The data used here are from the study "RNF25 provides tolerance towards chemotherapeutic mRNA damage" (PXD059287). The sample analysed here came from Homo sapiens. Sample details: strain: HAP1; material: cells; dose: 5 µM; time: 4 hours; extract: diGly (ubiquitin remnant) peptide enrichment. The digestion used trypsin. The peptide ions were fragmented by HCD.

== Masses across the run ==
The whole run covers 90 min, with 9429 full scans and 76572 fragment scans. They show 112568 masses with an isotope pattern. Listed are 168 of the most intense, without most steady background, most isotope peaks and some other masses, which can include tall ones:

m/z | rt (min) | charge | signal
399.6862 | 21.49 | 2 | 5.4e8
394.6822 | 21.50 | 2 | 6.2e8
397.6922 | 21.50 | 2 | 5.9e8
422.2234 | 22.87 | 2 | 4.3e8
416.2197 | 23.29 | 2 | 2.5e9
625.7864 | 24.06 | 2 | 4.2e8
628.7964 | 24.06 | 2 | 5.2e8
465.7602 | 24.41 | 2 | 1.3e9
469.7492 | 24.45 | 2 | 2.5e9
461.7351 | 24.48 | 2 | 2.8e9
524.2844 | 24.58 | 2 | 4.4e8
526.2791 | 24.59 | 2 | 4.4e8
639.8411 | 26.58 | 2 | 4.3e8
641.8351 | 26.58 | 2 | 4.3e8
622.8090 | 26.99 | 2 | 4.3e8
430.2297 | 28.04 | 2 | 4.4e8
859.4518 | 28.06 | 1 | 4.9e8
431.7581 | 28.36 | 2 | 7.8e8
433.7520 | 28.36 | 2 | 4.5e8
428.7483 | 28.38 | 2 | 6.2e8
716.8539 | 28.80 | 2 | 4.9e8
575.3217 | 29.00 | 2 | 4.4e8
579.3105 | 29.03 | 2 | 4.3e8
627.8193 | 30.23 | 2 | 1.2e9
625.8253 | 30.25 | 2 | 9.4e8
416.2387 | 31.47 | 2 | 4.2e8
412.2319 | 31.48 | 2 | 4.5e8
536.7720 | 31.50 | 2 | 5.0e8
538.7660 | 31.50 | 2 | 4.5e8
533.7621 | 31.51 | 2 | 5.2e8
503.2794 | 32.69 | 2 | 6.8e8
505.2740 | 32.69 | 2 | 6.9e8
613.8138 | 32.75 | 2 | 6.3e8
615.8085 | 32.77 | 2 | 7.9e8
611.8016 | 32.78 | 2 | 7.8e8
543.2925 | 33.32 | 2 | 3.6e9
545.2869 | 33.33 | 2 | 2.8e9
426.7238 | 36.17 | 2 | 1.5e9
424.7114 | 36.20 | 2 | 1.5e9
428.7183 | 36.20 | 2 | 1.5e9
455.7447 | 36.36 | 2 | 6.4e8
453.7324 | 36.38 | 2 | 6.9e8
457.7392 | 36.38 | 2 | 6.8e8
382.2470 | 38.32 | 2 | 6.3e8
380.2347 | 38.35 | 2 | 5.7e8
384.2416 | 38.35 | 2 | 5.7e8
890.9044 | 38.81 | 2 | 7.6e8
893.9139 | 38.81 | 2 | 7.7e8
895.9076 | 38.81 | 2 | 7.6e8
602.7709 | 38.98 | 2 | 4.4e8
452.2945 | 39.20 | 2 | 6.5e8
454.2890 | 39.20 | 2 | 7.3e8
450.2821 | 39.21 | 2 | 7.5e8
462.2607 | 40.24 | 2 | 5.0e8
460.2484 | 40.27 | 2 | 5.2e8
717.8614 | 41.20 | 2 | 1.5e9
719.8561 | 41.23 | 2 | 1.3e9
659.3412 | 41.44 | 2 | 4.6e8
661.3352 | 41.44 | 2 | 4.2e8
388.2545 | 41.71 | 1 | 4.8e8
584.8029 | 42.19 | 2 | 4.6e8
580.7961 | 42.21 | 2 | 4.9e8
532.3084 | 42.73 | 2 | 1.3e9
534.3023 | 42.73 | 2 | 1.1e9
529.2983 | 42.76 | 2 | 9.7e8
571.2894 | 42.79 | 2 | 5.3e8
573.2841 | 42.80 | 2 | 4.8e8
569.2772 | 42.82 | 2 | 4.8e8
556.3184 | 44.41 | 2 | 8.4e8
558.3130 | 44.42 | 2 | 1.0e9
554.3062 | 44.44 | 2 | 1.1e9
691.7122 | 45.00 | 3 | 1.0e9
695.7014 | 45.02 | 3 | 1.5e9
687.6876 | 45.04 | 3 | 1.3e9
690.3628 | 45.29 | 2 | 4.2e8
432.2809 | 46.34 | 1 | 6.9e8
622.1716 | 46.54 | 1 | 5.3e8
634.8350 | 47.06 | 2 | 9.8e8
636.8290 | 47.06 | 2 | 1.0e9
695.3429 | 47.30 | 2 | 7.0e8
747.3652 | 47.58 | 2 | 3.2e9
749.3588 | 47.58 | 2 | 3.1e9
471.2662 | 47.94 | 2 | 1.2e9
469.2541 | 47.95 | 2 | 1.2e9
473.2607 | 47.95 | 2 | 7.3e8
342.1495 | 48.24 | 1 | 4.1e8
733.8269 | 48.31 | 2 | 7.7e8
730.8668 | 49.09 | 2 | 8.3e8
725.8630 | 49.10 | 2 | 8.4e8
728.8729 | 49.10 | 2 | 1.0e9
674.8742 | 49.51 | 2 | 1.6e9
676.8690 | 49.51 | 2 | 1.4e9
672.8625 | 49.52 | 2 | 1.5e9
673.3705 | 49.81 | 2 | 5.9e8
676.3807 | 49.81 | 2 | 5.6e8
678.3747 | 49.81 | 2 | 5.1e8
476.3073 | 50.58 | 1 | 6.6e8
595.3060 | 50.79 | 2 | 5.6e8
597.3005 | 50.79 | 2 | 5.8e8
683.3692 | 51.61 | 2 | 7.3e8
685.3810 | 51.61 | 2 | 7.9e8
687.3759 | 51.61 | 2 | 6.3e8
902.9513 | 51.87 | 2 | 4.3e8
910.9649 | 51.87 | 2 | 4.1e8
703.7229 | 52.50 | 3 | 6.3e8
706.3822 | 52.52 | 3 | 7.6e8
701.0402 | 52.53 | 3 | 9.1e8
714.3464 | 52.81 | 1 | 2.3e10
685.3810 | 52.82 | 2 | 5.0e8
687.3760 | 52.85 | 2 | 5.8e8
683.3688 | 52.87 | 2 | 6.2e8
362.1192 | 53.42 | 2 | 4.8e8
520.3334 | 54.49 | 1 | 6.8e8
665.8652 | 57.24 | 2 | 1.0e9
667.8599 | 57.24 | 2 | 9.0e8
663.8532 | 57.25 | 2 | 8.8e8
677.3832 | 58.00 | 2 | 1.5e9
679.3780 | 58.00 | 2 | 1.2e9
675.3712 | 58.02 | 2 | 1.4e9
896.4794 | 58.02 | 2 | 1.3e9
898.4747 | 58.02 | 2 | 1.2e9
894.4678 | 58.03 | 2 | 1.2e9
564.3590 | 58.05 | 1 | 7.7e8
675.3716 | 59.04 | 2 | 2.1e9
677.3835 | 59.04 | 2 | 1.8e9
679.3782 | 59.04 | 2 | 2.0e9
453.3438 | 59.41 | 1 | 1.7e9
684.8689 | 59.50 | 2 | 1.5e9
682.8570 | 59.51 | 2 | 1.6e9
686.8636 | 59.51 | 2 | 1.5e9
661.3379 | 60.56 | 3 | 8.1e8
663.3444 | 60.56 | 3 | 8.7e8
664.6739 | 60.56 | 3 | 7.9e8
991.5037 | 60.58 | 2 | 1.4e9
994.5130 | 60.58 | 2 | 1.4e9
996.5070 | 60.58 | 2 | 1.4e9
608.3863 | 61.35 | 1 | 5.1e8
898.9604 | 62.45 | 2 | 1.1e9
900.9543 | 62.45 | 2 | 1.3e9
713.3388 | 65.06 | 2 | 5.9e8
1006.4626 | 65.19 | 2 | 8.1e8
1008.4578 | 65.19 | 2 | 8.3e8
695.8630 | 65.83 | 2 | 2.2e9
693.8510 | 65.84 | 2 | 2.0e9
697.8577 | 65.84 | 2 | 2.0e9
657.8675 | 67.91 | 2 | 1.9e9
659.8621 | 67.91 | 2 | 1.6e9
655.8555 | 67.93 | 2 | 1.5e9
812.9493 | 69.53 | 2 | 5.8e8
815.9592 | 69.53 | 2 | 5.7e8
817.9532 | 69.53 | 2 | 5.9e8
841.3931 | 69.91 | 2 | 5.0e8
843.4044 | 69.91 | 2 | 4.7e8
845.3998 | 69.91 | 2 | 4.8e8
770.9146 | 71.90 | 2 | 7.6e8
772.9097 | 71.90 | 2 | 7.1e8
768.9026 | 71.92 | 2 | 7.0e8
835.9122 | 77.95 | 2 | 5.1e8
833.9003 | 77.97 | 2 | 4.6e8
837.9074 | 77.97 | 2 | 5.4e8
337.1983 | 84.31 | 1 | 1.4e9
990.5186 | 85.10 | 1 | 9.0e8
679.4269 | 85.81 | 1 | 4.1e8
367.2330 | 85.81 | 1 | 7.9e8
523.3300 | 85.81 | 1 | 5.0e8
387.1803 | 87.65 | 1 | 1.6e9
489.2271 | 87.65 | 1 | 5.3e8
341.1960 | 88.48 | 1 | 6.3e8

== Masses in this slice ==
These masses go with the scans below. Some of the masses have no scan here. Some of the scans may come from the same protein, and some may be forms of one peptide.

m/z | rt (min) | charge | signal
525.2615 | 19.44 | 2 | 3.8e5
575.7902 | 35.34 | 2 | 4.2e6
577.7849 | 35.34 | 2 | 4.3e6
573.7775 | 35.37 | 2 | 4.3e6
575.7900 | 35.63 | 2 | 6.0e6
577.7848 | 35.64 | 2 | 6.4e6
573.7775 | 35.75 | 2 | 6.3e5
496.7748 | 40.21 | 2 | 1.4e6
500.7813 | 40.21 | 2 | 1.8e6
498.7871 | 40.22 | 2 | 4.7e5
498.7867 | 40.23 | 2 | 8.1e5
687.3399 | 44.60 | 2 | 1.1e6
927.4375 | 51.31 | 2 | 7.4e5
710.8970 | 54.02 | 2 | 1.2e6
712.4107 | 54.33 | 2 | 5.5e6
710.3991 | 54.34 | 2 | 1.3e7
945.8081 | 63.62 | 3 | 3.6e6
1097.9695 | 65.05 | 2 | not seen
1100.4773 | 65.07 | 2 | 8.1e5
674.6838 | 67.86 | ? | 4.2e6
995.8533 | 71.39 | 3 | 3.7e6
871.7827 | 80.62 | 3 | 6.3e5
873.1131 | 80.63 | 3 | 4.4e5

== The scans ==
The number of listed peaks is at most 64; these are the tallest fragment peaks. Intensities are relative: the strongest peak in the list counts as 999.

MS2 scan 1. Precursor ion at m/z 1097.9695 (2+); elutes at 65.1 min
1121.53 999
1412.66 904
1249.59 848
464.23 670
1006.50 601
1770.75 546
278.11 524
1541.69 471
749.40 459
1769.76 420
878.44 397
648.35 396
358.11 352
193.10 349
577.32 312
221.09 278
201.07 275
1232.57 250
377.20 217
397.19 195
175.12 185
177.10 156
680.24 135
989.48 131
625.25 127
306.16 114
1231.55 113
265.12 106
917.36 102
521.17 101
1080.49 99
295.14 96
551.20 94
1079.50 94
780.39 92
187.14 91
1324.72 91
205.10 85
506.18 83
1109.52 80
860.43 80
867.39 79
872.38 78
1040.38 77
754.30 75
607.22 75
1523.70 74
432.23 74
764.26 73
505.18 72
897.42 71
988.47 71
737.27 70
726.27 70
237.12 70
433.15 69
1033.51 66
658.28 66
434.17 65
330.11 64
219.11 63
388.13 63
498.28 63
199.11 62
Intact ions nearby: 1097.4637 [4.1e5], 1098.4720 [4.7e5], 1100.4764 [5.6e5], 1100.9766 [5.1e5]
Peak annotations: [(1121.53, "y10"), (1412.66, "y12"), (1249.59, "y11"), (464.23, "y4"), (1006.50, "y9"), (278.11, "b3"), (1541.69, "y13"), (749.40, "y7"), (1769.76, "y14"), (878.44, "y8"), (648.35, "y6"), (358.11, "internal C[+125.0477]E"), (193.10, "a2"), (577.32, "y5"), (221.09, "b2"), (1232.57, "y11-NH3"), (377.20, "y3"), (175.12, "y1"), (177.10, "internal GF-CO"), (989.48, "y9-NH3"), (306.16, "y2"), (521.17, "internal C[+125.0477]EY"), (205.10, "internal GF"), (506.18, "internal FC[+125.0477]E M+1"), (860.43, "y8-H2O"), (1523.70, "y13-H2O"), (505.18, "internal FC[+125.0477]E"), (433.15, "internal GFC[+125.0477]"), (330.11, "internal C[+125.0477]E-CO")]
Peptide candidates:
  GYGFC[+125.0477]EYQDQETALSAMR as its M+1 isotope (confidence 0.90)
Protein: Cleavage stimulation factor subunit 2 (CSTF2, P33240) (or a close relative)

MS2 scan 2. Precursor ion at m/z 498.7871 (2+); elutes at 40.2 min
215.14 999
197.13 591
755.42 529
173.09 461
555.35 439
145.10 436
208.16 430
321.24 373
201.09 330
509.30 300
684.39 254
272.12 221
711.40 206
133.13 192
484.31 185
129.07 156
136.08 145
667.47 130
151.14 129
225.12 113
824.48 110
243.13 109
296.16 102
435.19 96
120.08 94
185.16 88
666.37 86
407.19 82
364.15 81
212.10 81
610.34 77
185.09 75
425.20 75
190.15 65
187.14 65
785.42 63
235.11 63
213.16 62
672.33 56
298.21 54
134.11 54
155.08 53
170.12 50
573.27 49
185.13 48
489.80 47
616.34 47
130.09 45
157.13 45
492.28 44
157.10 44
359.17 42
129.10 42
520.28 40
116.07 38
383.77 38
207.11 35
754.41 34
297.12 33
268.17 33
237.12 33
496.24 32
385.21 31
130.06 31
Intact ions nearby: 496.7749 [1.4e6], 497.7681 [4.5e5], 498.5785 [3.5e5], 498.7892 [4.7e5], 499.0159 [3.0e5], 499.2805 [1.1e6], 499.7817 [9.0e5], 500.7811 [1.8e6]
Peak annotations: [(173.09, "b2"), (145.10, "a2"), (509.30, "y4"), (711.40, "y6"), (133.13, "y1-H2O"), (151.14, "y1"), (824.48, "y7"), (120.08, "imm. F"), (610.34, "y5"), (298.21, "y2"), (134.11, "y1-NH3"), (155.08, "b2-H2O"), (492.28, "y4-NH3"), (359.17, "internal PNF"), (268.17, "b3-H2O")]
Peptide candidates:
  TAITTPNFK[Label:2H(4)] (confidence 0.99)
Protein: Nucleolar and spindle-associated protein 1 (NUSAP1, Q9BXS6)

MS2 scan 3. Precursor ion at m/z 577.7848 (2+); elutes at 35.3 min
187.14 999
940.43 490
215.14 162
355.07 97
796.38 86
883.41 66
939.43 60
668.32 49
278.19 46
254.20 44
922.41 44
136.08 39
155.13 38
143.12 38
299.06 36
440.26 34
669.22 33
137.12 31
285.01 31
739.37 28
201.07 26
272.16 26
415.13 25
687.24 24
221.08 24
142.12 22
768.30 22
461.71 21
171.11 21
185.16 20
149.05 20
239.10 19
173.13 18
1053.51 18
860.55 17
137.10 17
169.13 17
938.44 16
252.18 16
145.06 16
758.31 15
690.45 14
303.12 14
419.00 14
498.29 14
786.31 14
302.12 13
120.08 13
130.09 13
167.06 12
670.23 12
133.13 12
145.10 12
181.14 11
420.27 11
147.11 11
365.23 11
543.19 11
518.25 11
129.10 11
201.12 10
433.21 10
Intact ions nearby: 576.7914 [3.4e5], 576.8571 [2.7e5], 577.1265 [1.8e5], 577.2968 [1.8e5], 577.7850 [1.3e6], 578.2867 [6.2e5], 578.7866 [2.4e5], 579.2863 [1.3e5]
Peak annotations: [(187.14, "a2"), (940.43, "y9"), (215.14, "b2"), (796.38, "y7"), (883.41, "y8"), (668.32, "y5"), (254.20, "y2"), (922.41, "y9-H2O"), (155.13, "y1"), (143.12, "internal LG-CO"), (440.26, "y4"), (137.12, "y1-H2O"), (272.16, "b3"), (415.13, "internal C[+125.0477]GE"), (461.71, "y9-H2O++"), (171.11, "internal LG"), (1053.51, "y10"), (145.06, "internal GS"), (365.23, "y3-H2O"), (518.25, "y10-H2O++"), (433.21, "y8-H2O++")]
Peptide candidates:
  TLGSGAC[+125.0477]GEVK[+8.0142] (confidence 0.90)
Protein: Serine/threonine-protein kinase Chk2 (CHEK2, O96017)

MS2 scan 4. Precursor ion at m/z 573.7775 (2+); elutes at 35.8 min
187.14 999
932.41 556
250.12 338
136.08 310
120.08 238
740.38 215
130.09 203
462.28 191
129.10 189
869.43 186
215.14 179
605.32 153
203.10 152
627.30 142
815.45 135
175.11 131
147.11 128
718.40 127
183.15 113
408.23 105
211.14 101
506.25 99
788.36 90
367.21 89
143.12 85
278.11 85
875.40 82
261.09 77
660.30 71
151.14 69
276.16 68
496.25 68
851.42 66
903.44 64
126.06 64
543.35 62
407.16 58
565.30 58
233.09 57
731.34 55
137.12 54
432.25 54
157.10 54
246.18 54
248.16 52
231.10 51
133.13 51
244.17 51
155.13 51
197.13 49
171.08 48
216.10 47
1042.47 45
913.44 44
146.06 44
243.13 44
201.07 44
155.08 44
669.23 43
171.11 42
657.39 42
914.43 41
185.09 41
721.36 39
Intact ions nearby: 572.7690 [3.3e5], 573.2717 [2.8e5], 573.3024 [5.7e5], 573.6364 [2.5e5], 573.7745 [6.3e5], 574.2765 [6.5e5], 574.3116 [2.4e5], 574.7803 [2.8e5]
Against scan 3, the neutral mass is about 8.01 Da lighter. Shared peaks include that scan's b2. Shifted by that mass: scan 3's y1 to 147.11, y2 to 246.18, y4 to 432.25, y5 to 660.30, y7 to 788.36.
Peak annotations: [(187.14, "a2"), (932.41, "y9"), (130.09, "y1-NH3"), (129.10, "y1-H2O"), (215.14, "b2"), (147.11, "y1"), (788.36, "y7"), (875.40, "y8"), (660.30, "y5"), (731.34, "y6"), (432.25, "y4"), (246.18, "y2"), (244.17, "a3"), (197.13, "b2-H2O"), (216.10, "internal SGA")]
Peptide candidates:
  TLGSGAC[+125.0477]GEVK (confidence 0.90)
Protein: Serine/threonine-protein kinase Chk2 (CHEK2, O96017)
Looks chimeric with: TTGDKTVEAPLVTEEK [z=3] - b2 203.10, y2 276.16, y4 506.25, y5 605.32, y6 718.40, y7 815.45, b9 903.44

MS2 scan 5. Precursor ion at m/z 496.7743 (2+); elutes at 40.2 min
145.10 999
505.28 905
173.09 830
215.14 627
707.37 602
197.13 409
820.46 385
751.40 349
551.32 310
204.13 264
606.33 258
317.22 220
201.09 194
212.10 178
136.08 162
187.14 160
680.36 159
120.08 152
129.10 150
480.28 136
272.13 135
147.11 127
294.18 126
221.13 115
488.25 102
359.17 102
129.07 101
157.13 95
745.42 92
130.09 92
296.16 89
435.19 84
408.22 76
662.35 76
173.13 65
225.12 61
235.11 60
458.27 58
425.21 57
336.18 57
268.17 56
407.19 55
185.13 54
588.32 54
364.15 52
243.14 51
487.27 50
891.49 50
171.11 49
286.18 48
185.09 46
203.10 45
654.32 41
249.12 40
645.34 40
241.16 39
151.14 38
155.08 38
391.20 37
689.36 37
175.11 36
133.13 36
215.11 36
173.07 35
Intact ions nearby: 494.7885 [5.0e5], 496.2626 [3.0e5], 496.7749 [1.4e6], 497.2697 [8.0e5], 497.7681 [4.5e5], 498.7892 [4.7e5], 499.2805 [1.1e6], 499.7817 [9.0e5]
Against scan 2, this peptide measures about 4.03 Da lighter. The peaks in common include that scan's b2. Moved by the same mass: scan 2's y1 to 147.11, y2 to 294.18, y4 to 505.28, y5 to 606.33, y6 to 707.37.
Peak annotations: [(145.10, "a2"), (505.28, "y4"), (173.09, "b2"), (215.14, "internal IT"), (707.37, "y6"), (197.13, "internal IT-H2O"), (820.46, "y7"), (606.33, "y5"), (212.10, "internal PN"), (187.14, "internal IT-CO"), (120.08, "imm. F"), (129.10, "y1-H2O"), (147.11, "y1"), (294.18, "y2"), (488.25, "y4-NH3"), (359.17, "internal PNF"), (157.13, "internal AI-CO"), (130.09, "y1-NH3"), (408.22, "y3"), (268.17, "b3-H2O"), (185.13, "internal AI"), (588.32, "y5-H2O"), (487.27, "y4-H2O"), (891.49, "y8"), (286.18, "b3"), (185.09, "internal TT-H2O"), (203.10, "internal TT"), (155.08, "b2-H2O"), (391.20, "y3-NH3"), (689.36, "y6-H2O"), (175.11, "internal TT-CO")]
Peptide candidates:
  TAITTPNFK (confidence 0.99)
Protein: Nucleolar and spindle-associated protein 1 (NUSAP1, Q9BXS6)

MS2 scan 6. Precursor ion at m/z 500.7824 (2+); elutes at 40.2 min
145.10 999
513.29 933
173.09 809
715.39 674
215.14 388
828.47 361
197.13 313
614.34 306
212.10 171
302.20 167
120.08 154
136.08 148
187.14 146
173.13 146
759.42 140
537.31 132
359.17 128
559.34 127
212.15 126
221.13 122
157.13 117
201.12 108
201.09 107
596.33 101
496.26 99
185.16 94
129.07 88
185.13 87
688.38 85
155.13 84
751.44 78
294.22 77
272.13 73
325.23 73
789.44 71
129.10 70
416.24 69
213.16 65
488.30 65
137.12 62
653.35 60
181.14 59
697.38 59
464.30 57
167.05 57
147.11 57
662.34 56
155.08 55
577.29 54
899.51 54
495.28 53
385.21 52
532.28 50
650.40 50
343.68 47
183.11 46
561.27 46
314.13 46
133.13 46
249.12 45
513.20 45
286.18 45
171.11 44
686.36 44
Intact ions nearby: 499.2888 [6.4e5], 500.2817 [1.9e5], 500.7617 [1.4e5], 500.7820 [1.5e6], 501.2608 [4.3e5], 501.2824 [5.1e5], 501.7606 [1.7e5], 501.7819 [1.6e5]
Compared with scan 5, the neutral mass is about 8.02 Da heavier. Recurring here: scan 5's b2 and b3. Shifted by that mass: that scan's y1 to 155.13, y2 to 302.20, y3 to 416.24, y4 to 513.29, y5 to 614.34.
Peak annotations: [(145.10, "a2"), (513.29, "y4"), (173.09, "b2"), (715.39, "y6"), (215.14, "internal IT"), (828.47, "y7"), (197.13, "internal IT-H2O"), (614.34, "y5"), (212.10, "internal PN"), (302.20, "y2"), (120.08, "imm. F"), (187.14, "internal IT-CO"), (359.17, "internal PNF"), (157.13, "internal AI-CO"), (596.33, "y5-H2O"), (496.26, "y4-NH3"), (185.13, "internal AI"), (155.13, "y1"), (416.24, "y3"), (137.12, "y1-H2O"), (697.38, "y6-H2O"), (155.08, "b2-H2O"), (899.51, "y8"), (495.28, "y4-H2O"), (286.18, "b3")]
Peptide candidates:
  TAITTPNFK[Label:13C(6)15N(2)] (confidence 0.99)
Protein: Nucleolar and spindle-associated protein 1 (NUSAP1, Q9BXS6)

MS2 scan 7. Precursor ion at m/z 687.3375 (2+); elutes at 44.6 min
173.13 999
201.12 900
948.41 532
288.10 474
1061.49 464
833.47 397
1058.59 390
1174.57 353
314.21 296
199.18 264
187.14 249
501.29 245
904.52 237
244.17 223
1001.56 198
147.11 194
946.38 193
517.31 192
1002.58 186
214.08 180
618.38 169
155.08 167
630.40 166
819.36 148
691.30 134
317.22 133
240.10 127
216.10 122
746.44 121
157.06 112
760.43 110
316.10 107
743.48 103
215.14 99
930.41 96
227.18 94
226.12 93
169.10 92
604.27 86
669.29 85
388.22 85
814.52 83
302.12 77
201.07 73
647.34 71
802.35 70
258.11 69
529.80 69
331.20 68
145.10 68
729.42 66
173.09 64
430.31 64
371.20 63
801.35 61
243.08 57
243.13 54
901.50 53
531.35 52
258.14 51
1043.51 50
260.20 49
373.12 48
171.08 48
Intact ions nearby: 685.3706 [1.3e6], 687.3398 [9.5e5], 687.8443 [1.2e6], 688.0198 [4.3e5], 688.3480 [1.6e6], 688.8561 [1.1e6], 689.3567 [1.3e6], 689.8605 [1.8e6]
Peak annotations: [(288.10, "a2"), (833.47, "y8"), (1058.59, "y11"), (501.29, "y10++"), (904.52, "y9"), (1001.56, "y10"), (147.11, "y1"), (618.38, "y6"), (317.22, "y3"), (746.44, "y7"), (316.10, "b2"), (226.12, "internal GPA"), (529.80, "y11++"), (729.42, "y7-NH3"), (430.31, "y4"), (531.35, "y5"), (260.20, "y2"), (373.12, "b3")]
Peptide candidates:
  SC[+125.0477]GPASQSTLGLK (confidence 0.90)
Protein: Nucleolar and spindle-associated protein 1 (NUSAP1, Q9BXS6)

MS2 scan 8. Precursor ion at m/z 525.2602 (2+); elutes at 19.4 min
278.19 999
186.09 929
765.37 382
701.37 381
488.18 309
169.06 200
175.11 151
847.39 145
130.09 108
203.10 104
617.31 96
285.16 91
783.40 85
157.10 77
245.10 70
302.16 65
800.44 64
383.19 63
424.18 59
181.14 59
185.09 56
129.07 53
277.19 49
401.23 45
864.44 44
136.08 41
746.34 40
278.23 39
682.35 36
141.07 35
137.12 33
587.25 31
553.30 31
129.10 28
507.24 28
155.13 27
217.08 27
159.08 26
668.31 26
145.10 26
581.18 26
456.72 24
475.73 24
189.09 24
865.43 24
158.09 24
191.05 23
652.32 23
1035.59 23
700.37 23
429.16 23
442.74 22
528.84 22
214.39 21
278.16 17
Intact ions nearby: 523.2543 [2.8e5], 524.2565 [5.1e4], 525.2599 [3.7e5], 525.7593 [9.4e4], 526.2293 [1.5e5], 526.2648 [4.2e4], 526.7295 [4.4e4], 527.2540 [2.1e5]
Peak annotations: [(278.19, "y2"), (186.09, "b2"), (765.37, "y6"), (701.37, "y6-CH4SO"), (488.18, "internal PM[Oxidation]QD"), (169.06, "b2-NH3"), (285.16, "b3"), (245.10, "internal PM[Oxidation]"), (383.19, "y6++"), (181.14, "y1"), (864.44, "y7"), (668.31, "y5"), (158.09, "a2")]
Peptide candidates:
  GQVPM[Oxidation]QDPR[Label:13C(6)] (confidence 0.98)
Protein: Cleavage stimulation factor subunit 2 (CSTF2, P33240)

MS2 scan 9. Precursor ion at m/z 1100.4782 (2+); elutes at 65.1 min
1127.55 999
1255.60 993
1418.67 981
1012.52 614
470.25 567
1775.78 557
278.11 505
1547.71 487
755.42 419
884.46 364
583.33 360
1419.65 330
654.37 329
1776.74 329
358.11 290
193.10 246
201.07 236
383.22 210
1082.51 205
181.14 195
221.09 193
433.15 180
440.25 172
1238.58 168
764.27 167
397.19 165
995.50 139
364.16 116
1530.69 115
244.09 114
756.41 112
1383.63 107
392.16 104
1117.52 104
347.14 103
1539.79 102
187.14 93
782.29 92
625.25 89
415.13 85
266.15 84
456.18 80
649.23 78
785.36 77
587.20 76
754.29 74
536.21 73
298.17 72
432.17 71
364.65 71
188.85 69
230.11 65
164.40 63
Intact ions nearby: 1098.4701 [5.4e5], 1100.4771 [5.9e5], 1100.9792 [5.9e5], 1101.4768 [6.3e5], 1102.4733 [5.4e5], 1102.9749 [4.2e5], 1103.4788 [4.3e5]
Peak annotations: [(1127.55, "y10"), (1255.60, "y11"), (1418.67, "y12"), (1012.52, "y9"), (470.25, "y4"), (1775.78, "y14"), (278.11, "b3"), (1547.71, "y13"), (755.42, "y7"), (884.46, "y8"), (583.33, "y5"), (654.37, "y6"), (358.11, "internal C[+125.0477]E"), (193.10, "a2"), (383.22, "y3"), (181.14, "y1"), (221.09, "b2"), (433.15, "internal GFC[+125.0477]"), (1238.58, "y11-NH3"), (764.27, "b6-H2O"), (995.50, "y9-NH3"), (1530.69, "y13-NH3"), (244.09, "internal QD"), (782.29, "b6"), (649.23, "internal C[+125.0477]EYQ"), (754.29, "a6")]
Peptide candidates:
  GYGFC[+125.0477]EYQDQETALSAMR[+6.0201] (confidence 0.90)
Protein: Cleavage stimulation factor subunit 2 (CSTF2, P33240) (or a close relative)

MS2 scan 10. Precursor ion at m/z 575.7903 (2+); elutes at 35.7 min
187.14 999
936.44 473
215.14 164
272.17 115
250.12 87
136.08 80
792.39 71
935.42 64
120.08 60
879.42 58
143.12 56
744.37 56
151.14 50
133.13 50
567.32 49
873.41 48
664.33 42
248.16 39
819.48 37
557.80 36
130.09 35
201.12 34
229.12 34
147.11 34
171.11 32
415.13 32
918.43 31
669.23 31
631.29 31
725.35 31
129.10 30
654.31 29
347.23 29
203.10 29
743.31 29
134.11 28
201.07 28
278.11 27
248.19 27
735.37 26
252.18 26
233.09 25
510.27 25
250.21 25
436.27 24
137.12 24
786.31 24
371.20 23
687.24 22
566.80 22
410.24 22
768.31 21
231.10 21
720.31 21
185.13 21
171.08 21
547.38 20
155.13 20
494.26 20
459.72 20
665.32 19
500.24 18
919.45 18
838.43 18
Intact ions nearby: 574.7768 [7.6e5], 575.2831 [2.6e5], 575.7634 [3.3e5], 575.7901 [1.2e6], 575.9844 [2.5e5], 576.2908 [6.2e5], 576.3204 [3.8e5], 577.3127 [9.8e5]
Relative to scan 4, this peptide measures about 4.03 Da heavier. Shared peaks include scan 4's b2. Shifted by that mass: that scan's y1 to 151.14, y2 to 250.21, y4 to 436.27, y5 to 664.33, y6 to 735.37.
Peak annotations: [(187.14, "a2"), (936.44, "y9"), (215.14, "b2"), (792.39, "y7"), (879.42, "y8"), (143.12, "internal LG-CO"), (151.14, "y1"), (133.13, "y1-H2O"), (664.33, "y5"), (201.12, "internal EV-CO"), (229.12, "internal EV"), (171.11, "internal LG"), (918.43, "y9-H2O"), (134.11, "y1-NH3"), (735.37, "y6"), (250.21, "y2"), (436.27, "y4"), (459.72, "y9-H2O++")]
Peptide candidates:
  TLGSGAC[+125.0477]GEVK[+4.0251] (confidence 0.90)
Protein: Serine/threonine-protein kinase Chk2 (CHEK2, O96017)

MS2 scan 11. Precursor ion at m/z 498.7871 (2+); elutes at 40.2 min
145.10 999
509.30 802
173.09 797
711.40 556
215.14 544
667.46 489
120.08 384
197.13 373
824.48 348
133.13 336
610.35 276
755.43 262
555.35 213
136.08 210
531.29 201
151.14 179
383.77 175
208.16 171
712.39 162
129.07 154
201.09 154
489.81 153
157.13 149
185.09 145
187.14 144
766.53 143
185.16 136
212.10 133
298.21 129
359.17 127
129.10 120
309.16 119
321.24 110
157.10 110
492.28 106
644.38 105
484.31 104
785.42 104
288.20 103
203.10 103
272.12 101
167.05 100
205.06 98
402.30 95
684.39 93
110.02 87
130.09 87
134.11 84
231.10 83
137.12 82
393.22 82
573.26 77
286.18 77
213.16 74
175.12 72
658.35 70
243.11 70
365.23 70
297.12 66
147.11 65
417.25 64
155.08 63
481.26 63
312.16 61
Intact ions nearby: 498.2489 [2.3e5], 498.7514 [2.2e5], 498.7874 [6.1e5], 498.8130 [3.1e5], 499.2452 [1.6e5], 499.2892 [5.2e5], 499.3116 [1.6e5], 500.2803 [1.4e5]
Same precursor as scan 2 and at about the same time. The peaks in common include scan 2's b2, y1, y2, y4, y5, y6 and y7.
Peak annotations: [(145.10, "a2"), (509.30, "y4"), (173.09, "b2"), (711.40, "y6"), (120.08, "imm. F"), (824.48, "y7"), (133.13, "y1-H2O"), (610.35, "y5"), (151.14, "y1"), (298.21, "y2"), (359.17, "internal PNF"), (492.28, "y4-NH3"), (134.11, "y1-NH3"), (286.18, "b3"), (155.08, "b2-H2O")]
Peptide candidates:
  TAITTPNFK[Label:2H(4)] (confidence 0.99)
Protein: Nucleolar and spindle-associated protein 1 (NUSAP1, Q9BXS6)

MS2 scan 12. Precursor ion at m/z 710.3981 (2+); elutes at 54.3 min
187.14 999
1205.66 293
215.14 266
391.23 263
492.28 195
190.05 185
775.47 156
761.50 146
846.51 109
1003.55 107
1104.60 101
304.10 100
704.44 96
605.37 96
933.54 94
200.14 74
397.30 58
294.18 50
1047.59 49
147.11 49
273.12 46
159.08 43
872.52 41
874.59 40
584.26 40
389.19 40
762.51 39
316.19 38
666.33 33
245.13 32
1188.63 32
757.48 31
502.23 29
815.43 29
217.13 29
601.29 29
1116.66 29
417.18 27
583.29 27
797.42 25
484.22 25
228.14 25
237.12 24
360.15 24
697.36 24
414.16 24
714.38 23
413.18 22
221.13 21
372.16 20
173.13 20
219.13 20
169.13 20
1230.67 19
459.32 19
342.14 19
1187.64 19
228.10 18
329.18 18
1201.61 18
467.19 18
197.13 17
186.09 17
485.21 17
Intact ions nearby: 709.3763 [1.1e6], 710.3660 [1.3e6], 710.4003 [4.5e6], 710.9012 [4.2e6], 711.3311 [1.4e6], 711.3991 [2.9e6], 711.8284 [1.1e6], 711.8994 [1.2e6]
Peak annotations: [(187.14, "a2"), (1205.66, "y12"), (215.14, "b2"), (391.23, "y3"), (492.28, "y4"), (775.47, "y7"), (846.51, "y8"), (1104.60, "y11"), (704.44, "y6"), (605.37, "y5"), (933.54, "y9"), (294.18, "y2"), (1047.59, "y10"), (147.11, "y1"), (273.12, "internal TGN"), (159.08, "internal TG"), (316.19, "b3"), (245.13, "internal PF"), (1188.63, "y12-NH3"), (815.43, "b9"), (217.13, "internal PF-CO"), (797.42, "b9-H2O"), (360.15, "internal TGNS"), (1187.64, "y12-H2O"), (329.18, "internal SAAV"), (197.13, "b2-H2O")]
Peptide candidates:
  TITGNSAAVITPFK (confidence 0.99)
Protein: Nucleolar and spindle-associated protein 1 (NUSAP1, Q9BXS6)

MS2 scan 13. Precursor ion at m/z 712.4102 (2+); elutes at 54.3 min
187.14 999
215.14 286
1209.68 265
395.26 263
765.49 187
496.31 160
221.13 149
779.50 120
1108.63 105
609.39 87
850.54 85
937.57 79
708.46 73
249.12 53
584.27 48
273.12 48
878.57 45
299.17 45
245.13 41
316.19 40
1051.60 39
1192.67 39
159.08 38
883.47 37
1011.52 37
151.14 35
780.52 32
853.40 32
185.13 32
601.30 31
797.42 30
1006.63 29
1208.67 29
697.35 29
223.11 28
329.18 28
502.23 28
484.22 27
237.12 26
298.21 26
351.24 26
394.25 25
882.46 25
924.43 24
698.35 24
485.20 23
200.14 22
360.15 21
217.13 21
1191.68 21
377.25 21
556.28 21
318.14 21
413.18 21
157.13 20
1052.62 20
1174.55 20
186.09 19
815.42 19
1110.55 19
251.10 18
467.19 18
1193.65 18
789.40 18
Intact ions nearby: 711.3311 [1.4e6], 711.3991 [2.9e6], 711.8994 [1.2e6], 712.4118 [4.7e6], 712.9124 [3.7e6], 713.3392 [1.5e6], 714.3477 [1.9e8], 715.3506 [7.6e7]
Relative to scan 12, the neutral mass is about 4.02 Da heavier. The peaks in common include scan 12's b2, b3 and b9. Moved by the same mass: that scan's y1 to 151.14, y2 to 298.21, y3 to 395.26, y4 to 496.31, y5 to 609.39.
Peak annotations: [(187.14, "a2"), (215.14, "b2"), (1209.68, "y12"), (395.26, "y3"), (496.31, "y4"), (779.50, "y7"), (1108.63, "y11"), (609.39, "y5"), (850.54, "y8"), (937.57, "y9"), (708.46, "y6"), (273.12, "internal TGN"), (245.13, "internal PF"), (316.19, "b3"), (1051.60, "y10"), (159.08, "internal TG"), (151.14, "y1"), (797.42, "b9-H2O"), (329.18, "internal SAAV"), (298.21, "y2"), (698.35, "b8-H2O"), (360.15, "internal TGNS"), (217.13, "internal PF-CO"), (1191.68, "y12-H2O"), (377.25, "y3-H2O"), (556.28, "b6-H2O"), (815.42, "b9")]
Peptide candidates:
  TITGNSAAVITPFK[Label:2H(4)] (confidence 0.99)
Protein: Nucleolar and spindle-associated protein 1 (NUSAP1, Q9BXS6)

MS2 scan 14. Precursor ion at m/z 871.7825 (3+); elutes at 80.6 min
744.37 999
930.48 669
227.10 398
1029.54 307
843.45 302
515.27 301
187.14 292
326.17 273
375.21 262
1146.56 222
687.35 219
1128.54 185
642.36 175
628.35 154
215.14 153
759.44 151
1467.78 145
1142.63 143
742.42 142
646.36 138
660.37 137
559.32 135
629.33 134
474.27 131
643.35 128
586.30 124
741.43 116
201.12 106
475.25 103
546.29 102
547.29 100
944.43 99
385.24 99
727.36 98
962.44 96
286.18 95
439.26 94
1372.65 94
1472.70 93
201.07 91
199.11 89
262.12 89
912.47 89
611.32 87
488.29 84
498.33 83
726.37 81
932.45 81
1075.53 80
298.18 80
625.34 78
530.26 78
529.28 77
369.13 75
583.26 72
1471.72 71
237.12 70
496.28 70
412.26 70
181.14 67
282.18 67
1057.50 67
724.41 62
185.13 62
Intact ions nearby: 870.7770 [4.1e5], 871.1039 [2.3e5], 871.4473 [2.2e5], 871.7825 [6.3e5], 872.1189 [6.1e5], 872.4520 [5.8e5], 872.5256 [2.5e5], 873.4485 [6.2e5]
Peak annotations: [(744.37, "y7"), (930.48, "y9"), (227.10, "internal PE"), (1029.54, "y10"), (843.45, "y8"), (515.27, "y4"), (187.14, "a2"), (326.17, "internal PEV"), (1146.56, "b10"), (687.35, "y6"), (1128.54, "b10-H2O"), (215.14, "b2"), (1467.78, "y14"), (1142.63, "y11"), (586.30, "y5"), (475.25, "internal PTYL"), (546.29, "internal PTYLA"), (944.43, "b8-H2O"), (727.36, "y7-NH3"), (962.44, "b8"), (286.18, "internal VSV"), (439.26, "internal PEVL"), (1372.65, "b12"), (199.11, "internal TP"), (912.47, "y9-H2O"), (726.37, "y7-H2O"), (1075.53, "b9"), (583.26, "b5-H2O"), (1471.72, "b13"), (181.14, "y1"), (282.18, "internal LAP"), (1057.50, "b9-H2O"), (185.13, "internal LA")]
Peptide candidates:
  TLC[+125.0477]GTPTYLAPEVLVSVGTAGYNR[+6.0201] (confidence 0.90)
Protein: Serine/threonine-protein kinase Chk2 (CHEK2, O96017)

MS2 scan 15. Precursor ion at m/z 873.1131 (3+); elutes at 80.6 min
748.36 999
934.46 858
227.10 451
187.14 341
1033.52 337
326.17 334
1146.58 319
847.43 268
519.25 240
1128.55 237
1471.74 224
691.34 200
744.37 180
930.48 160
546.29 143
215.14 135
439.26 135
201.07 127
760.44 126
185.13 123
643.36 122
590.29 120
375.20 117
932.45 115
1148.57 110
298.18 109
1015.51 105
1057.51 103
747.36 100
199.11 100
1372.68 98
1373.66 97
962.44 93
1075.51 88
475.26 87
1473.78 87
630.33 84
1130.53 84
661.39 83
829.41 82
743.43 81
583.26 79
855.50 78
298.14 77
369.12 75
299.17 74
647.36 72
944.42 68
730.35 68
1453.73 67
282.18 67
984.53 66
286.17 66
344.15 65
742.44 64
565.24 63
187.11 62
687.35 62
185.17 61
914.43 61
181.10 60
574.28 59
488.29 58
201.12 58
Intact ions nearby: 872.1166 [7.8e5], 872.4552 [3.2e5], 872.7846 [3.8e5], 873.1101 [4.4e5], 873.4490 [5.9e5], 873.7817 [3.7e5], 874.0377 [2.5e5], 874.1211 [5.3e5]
Compared with scan 14, this peptide measures about 3.99 Da heavier. The peaks in common include that scan's b2, b8, b9 and b13. Moved by the same mass: that scan's y1 to 185.13, y4 to 519.25, y5 to 590.29, y6 to 691.34, y7 to 748.36.
Peak annotations: [(748.36, "y7"), (934.46, "y9"), (227.10, "internal PE"), (187.14, "a2"), (1033.52, "y10"), (326.17, "internal PEV"), (847.43, "y8"), (519.25, "y4"), (1128.55, "b10-H2O"), (1471.74, "b13"), (691.34, "y6"), (546.29, "internal PTYLA"), (215.14, "b2"), (439.26, "internal PEVL"), (185.13, "y1"), (590.29, "y5"), (1015.51, "y10-H2O"), (1057.51, "b9-H2O"), (199.11, "internal TP"), (962.44, "b8"), (1075.51, "b9"), (475.26, "internal PTYL"), (829.41, "y8-H2O"), (583.26, "b5-H2O"), (298.14, "internal APE"), (299.17, "y2"), (944.42, "b8-H2O"), (730.35, "y7-H2O"), (1453.73, "b13-H2O"), (282.18, "internal LAP"), (286.17, "internal VSV"), (187.11, "internal VS"), (181.10, "internal TP-H2O")]
Peptide candidates:
  TLC[+125.0477]GTPTYLAPEVLVSVGTAGYNR[+10.0083] (confidence 0.90)
Protein: Serine/threonine-protein kinase Chk2 (CHEK2, O96017)

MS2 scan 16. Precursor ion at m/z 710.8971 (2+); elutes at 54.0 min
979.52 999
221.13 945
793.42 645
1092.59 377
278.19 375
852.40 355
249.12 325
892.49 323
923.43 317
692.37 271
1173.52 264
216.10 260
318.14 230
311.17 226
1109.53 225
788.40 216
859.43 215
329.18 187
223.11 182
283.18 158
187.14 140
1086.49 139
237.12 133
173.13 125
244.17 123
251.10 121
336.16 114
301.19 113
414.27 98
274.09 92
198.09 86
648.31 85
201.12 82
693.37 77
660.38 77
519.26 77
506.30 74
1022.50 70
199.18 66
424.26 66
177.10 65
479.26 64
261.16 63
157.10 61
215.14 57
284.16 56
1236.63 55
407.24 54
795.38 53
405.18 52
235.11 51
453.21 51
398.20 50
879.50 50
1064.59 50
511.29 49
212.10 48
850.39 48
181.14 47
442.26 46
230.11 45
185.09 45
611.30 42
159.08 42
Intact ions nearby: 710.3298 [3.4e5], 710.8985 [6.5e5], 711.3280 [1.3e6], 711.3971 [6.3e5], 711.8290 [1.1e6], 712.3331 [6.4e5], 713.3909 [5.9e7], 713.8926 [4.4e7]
Peak annotations: [(979.52, "y9"), (793.42, "y7"), (1092.59, "y10"), (278.19, "y2"), (892.49, "y8"), (692.37, "y6"), (216.10, "b3"), (311.17, "b4-H2O"), (329.18, "b4"), (187.14, "internal TL-CO"), (173.13, "internal LS-CO"), (301.19, "a4"), (414.27, "a5"), (198.09, "b3-H2O"), (201.12, "internal LS"), (506.30, "y4"), (424.26, "b5-H2O"), (261.16, "y2-NH3"), (215.14, "internal TL"), (407.24, "y3"), (511.29, "b6-H2O"), (181.14, "y1"), (442.26, "b5"), (159.08, "internal GT")]
Peptide candidates:
  GGTLLSVTGEVEPR[Label:13C(6)] (confidence 0.90)
Protein: Cleavage stimulation factor subunit 2 (CSTF2, P33240) (or a close relative)

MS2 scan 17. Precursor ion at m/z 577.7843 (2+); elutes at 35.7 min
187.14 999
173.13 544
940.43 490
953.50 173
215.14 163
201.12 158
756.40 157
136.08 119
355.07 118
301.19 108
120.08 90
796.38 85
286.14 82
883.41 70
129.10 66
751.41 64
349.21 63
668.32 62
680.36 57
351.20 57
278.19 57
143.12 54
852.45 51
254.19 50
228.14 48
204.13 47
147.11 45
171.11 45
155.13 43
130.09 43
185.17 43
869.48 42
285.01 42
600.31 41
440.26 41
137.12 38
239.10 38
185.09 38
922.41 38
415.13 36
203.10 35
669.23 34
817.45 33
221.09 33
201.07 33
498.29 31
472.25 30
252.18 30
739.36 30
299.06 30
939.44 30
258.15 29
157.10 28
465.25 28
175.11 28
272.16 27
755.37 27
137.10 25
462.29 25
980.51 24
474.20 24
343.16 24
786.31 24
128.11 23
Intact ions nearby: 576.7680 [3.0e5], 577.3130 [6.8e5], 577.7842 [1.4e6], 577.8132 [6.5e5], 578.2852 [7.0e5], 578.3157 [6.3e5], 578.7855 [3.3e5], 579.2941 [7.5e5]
Same precursor as scan 3 and at about the same time. The peaks in common include that scan's b3, y1, y2, y4, y5, y7, y8 and y9.
Peak annotations: [(187.14, "a2"), (940.43, "y9"), (215.14, "b2"), (796.38, "y7"), (286.14, "internal GEV"), (883.41, "y8"), (668.32, "y5"), (254.19, "y2"), (155.13, "y1"), (440.26, "y4"), (137.12, "y1-H2O"), (922.41, "y9-H2O"), (415.13, "internal C[+125.0477]GE"), (739.36, "y6"), (258.15, "internal LGS"), (272.16, "b3")]
Peptide candidates:
  TLGSGAC[+125.0477]GEVK[+8.0142] (confidence 0.90)
Protein: Serine/threonine-protein kinase Chk2 (CHEK2, O96017)

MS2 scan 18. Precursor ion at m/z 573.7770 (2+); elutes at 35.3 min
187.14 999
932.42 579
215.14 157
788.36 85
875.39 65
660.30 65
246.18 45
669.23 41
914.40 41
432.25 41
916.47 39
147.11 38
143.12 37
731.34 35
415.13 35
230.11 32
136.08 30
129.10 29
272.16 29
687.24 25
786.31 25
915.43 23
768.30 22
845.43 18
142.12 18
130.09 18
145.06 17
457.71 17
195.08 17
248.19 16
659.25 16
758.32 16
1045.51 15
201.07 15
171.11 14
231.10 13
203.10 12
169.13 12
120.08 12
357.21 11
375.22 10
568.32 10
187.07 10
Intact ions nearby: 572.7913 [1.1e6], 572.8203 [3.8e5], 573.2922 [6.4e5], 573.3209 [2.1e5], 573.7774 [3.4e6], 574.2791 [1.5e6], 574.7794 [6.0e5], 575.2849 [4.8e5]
Same precursor as scan 4 and at about the same time. Recurring here: scan 4's y1, y2, y4, y5, y6, y7, y8 and y9.
Peak annotations: [(187.14, "a2"), (932.42, "y9"), (215.14, "b2"), (788.36, "y7"), (875.39, "y8"), (660.30, "y5"), (246.18, "y2"), (914.40, "y9-H2O"), (432.25, "y4"), (147.11, "y1"), (143.12, "internal LG-CO"), (731.34, "y6"), (415.13, "internal C[+125.0477]GE"), (129.10, "y1-H2O"), (272.16, "b3"), (130.09, "y1-NH3"), (145.06, "internal GS"), (457.71, "y9-H2O++"), (1045.51, "y10"), (171.11, "internal LG"), (357.21, "y3-H2O"), (375.22, "y3"), (187.07, "internal GE")]
Peptide candidates:
  TLGSGAC[+125.0477]GEVK (confidence 0.90)
Protein: Serine/threonine-protein kinase Chk2 (CHEK2, O96017)

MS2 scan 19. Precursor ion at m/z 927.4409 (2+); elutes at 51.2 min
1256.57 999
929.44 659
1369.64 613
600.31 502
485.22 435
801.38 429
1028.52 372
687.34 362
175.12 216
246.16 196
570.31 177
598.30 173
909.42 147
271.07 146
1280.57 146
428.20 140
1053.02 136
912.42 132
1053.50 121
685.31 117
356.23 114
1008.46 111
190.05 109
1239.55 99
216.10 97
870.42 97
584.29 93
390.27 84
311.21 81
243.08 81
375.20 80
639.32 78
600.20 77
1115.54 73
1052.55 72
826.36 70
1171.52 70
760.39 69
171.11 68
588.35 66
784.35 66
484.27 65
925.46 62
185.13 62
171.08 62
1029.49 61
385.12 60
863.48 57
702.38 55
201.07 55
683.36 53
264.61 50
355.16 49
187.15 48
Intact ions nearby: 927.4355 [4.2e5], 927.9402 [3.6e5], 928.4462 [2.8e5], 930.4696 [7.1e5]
Peak annotations: [(1256.57, "y10"), (929.44, "y8"), (1369.64, "y11"), (600.31, "y5"), (485.22, "b3"), (801.38, "y7"), (1028.52, "y9"), (687.34, "y6"), (175.12, "y1"), (246.16, "y2"), (570.31, "a4"), (598.30, "b4"), (912.42, "y8-NH3"), (356.23, "internal K[+114.0429]L"), (1239.55, "y10-NH3"), (584.29, "internal K[+114.0429]LC[+125.0477]"), (243.08, "b2"), (375.20, "y3"), (826.36, "b5"), (784.35, "y7-NH3"), (683.36, "internal K[+114.0429]LC[+125.0477]V"), (355.16, "internal PQE")]
Peptide candidates:
  [-17.0265]-QMK[+114.0429]LC[+125.0477]VQNSPQEAR (confidence 0.90)
Protein: Cleavage stimulation factor subunit 2 (CSTF2, P33240)

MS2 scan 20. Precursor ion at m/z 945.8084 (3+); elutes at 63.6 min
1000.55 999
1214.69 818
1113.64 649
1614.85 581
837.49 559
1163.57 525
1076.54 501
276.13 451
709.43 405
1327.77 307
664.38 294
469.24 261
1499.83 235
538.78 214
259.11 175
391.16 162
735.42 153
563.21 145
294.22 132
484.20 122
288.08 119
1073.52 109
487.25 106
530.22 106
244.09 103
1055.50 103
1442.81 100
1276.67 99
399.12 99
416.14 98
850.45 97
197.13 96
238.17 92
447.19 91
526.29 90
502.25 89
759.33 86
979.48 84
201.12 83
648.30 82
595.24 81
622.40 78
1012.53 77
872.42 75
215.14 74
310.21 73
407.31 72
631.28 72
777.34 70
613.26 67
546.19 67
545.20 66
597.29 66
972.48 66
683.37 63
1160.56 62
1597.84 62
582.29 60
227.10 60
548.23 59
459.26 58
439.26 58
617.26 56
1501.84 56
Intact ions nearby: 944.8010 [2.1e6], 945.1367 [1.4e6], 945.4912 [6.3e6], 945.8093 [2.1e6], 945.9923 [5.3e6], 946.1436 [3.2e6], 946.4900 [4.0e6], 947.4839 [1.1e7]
Peak annotations: [(1163.57, "y11"), (1076.54, "y10"), (664.38, "y6"), (469.24, "b6-H2O"), (538.78, "y10++"), (735.42, "y7"), (487.25, "b6"), (1276.67, "y12"), (850.45, "y8"), (238.17, "y2"), (447.19, "internal PYGE"), (526.29, "internal PVIES"), (979.48, "y9"), (201.12, "b2"), (1012.53, "b11"), (310.21, "internal PVI"), (683.37, "b8"), (582.29, "y11++"), (548.23, "internal PYGET"), (459.26, "a6"), (439.26, "internal PVIE")]
Peptide candidates:
  SLGTGAPVIESPYGETISPEDAPESISK[Label:2H(4)] (confidence 0.90)
Protein: Cleavage stimulation factor subunit 2 (CSTF2, P33240)

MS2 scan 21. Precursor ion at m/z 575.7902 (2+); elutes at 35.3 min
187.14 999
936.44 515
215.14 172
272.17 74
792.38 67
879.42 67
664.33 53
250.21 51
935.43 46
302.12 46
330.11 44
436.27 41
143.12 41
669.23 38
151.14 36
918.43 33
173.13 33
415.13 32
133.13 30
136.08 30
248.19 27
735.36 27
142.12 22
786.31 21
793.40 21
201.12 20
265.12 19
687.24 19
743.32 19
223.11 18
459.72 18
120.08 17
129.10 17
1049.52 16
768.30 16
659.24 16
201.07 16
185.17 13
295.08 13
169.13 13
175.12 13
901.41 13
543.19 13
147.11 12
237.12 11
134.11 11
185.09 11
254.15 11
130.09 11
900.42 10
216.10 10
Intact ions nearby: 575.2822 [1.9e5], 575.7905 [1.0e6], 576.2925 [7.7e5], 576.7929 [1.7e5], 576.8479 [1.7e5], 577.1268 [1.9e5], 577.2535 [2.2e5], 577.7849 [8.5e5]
Same precursor as scan 10 and at about the same time. The peaks in common include scan 10's y1, y2, y4, y5, y6, y7, y8 and y9.
Peak annotations: [(187.14, "a2"), (936.44, "y9"), (215.14, "b2"), (792.38, "y7"), (879.42, "y8"), (664.33, "y5"), (250.21, "y2"), (436.27, "y4"), (151.14, "y1"), (918.43, "y9-H2O"), (415.13, "internal C[+125.0477]GE"), (133.13, "y1-H2O"), (735.36, "y6"), (459.72, "y9-H2O++"), (1049.52, "y10"), (134.11, "y1-NH3"), (254.15, "b3-H2O"), (216.10, "internal SGA")]
Peptide candidates:
  TLGSGAC[+125.0477]GEVK[+4.0251] (confidence 0.90)
Protein: Serine/threonine-protein kinase Chk2 (CHEK2, O96017)

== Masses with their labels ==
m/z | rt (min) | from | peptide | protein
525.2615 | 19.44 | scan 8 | GQVPM[Oxidation]QDPR[Label:13C(6)] | CSTF2
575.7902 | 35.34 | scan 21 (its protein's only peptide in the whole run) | TLGSGAC[+125.0477]GEVK[+4.0251] | CHEK2 (rests on one peptide)
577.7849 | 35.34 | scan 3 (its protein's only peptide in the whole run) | TLGSGAC[+125.0477]GEVK[+8.0142] | CHEK2 (rests on one peptide)
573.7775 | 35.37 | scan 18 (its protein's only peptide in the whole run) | TLGSGAC[+125.0477]GEVK | CHEK2 (rests on one peptide)
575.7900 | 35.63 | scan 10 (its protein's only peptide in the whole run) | TLGSGAC[+125.0477]GEVK[+4.0251] | CHEK2 (rests on one peptide)
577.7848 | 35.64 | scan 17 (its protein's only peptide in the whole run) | TLGSGAC[+125.0477]GEVK[+8.0142] | CHEK2 (rests on one peptide)
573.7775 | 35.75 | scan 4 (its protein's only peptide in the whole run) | TLGSGAC[+125.0477]GEVK | CHEK2 (rests on one peptide)
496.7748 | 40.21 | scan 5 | TAITTPNFK | NUSAP1
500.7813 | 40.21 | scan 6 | TAITTPNFK[Label:13C(6)15N(2)] | NUSAP1
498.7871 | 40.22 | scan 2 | TAITTPNFK[Label:2H(4)] | NUSAP1
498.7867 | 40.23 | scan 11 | TAITTPNFK[Label:2H(4)] | NUSAP1
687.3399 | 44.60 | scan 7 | SC[+125.0477]GPASQSTLGLK | NUSAP1
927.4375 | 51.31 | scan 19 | [-17.0265]-QMK[+114.0429]LC[+125.0477]VQNSPQEAR | CSTF2
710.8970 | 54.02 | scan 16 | GGTLLSVTGEVEPR[Label:13C(6)] | CSTF2 (or a close relative)
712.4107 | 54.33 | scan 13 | TITGNSAAVITPFK[Label:2H(4)] | NUSAP1
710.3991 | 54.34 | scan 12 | TITGNSAAVITPFK | NUSAP1
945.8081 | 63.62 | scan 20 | SLGTGAPVIESPYGETISPEDAPESISK[Label:2H(4)] | CSTF2
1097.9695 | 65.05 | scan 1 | GYGFC[+125.0477]EYQDQETALSAMR as its M+1 isotope | CSTF2 (or a close relative)
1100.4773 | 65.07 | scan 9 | GYGFC[+125.0477]EYQDQETALSAMR[+6.0201] | CSTF2 (or a close relative)
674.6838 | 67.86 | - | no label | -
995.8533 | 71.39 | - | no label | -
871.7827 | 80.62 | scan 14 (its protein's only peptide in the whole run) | TLC[+125.0477]GTPTYLAPEVLVSVGTAGYNR[+6.0201] | CHEK2 (rests on one peptide)
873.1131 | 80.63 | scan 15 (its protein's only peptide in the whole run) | TLC[+125.0477]GTPTYLAPEVLVSVGTAGYNR[+10.0083] | CHEK2 (rests on one peptide)

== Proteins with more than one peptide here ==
- Scans 1, 8, 9, 16, 19 and 20: 5 peptides of Cleavage stimulation factor subunit 2 (CSTF2, P33240). These scans cover residues 58-75, 103-130, 146-159, 295-303 and 331-344 of its 577 residues. 2 of the peptides could also come from a close relative.
- Scans 2, 5, 6, 7, 11, 12 and 13: 3 peptides of Nucleolar and spindle-associated protein 1 (NUSAP1, Q9BXS6). These scans cover residues 178-186, 255-267 and 328-341 of its 441 residues.
- Scans 3, 4, 10, 14, 15, 17, 18 and 21: 2 peptides of Serine/threonine-protein kinase Chk2 (CHEK2, O96017). These scans cover residues 225-235 and 383-406 of its 543 residues.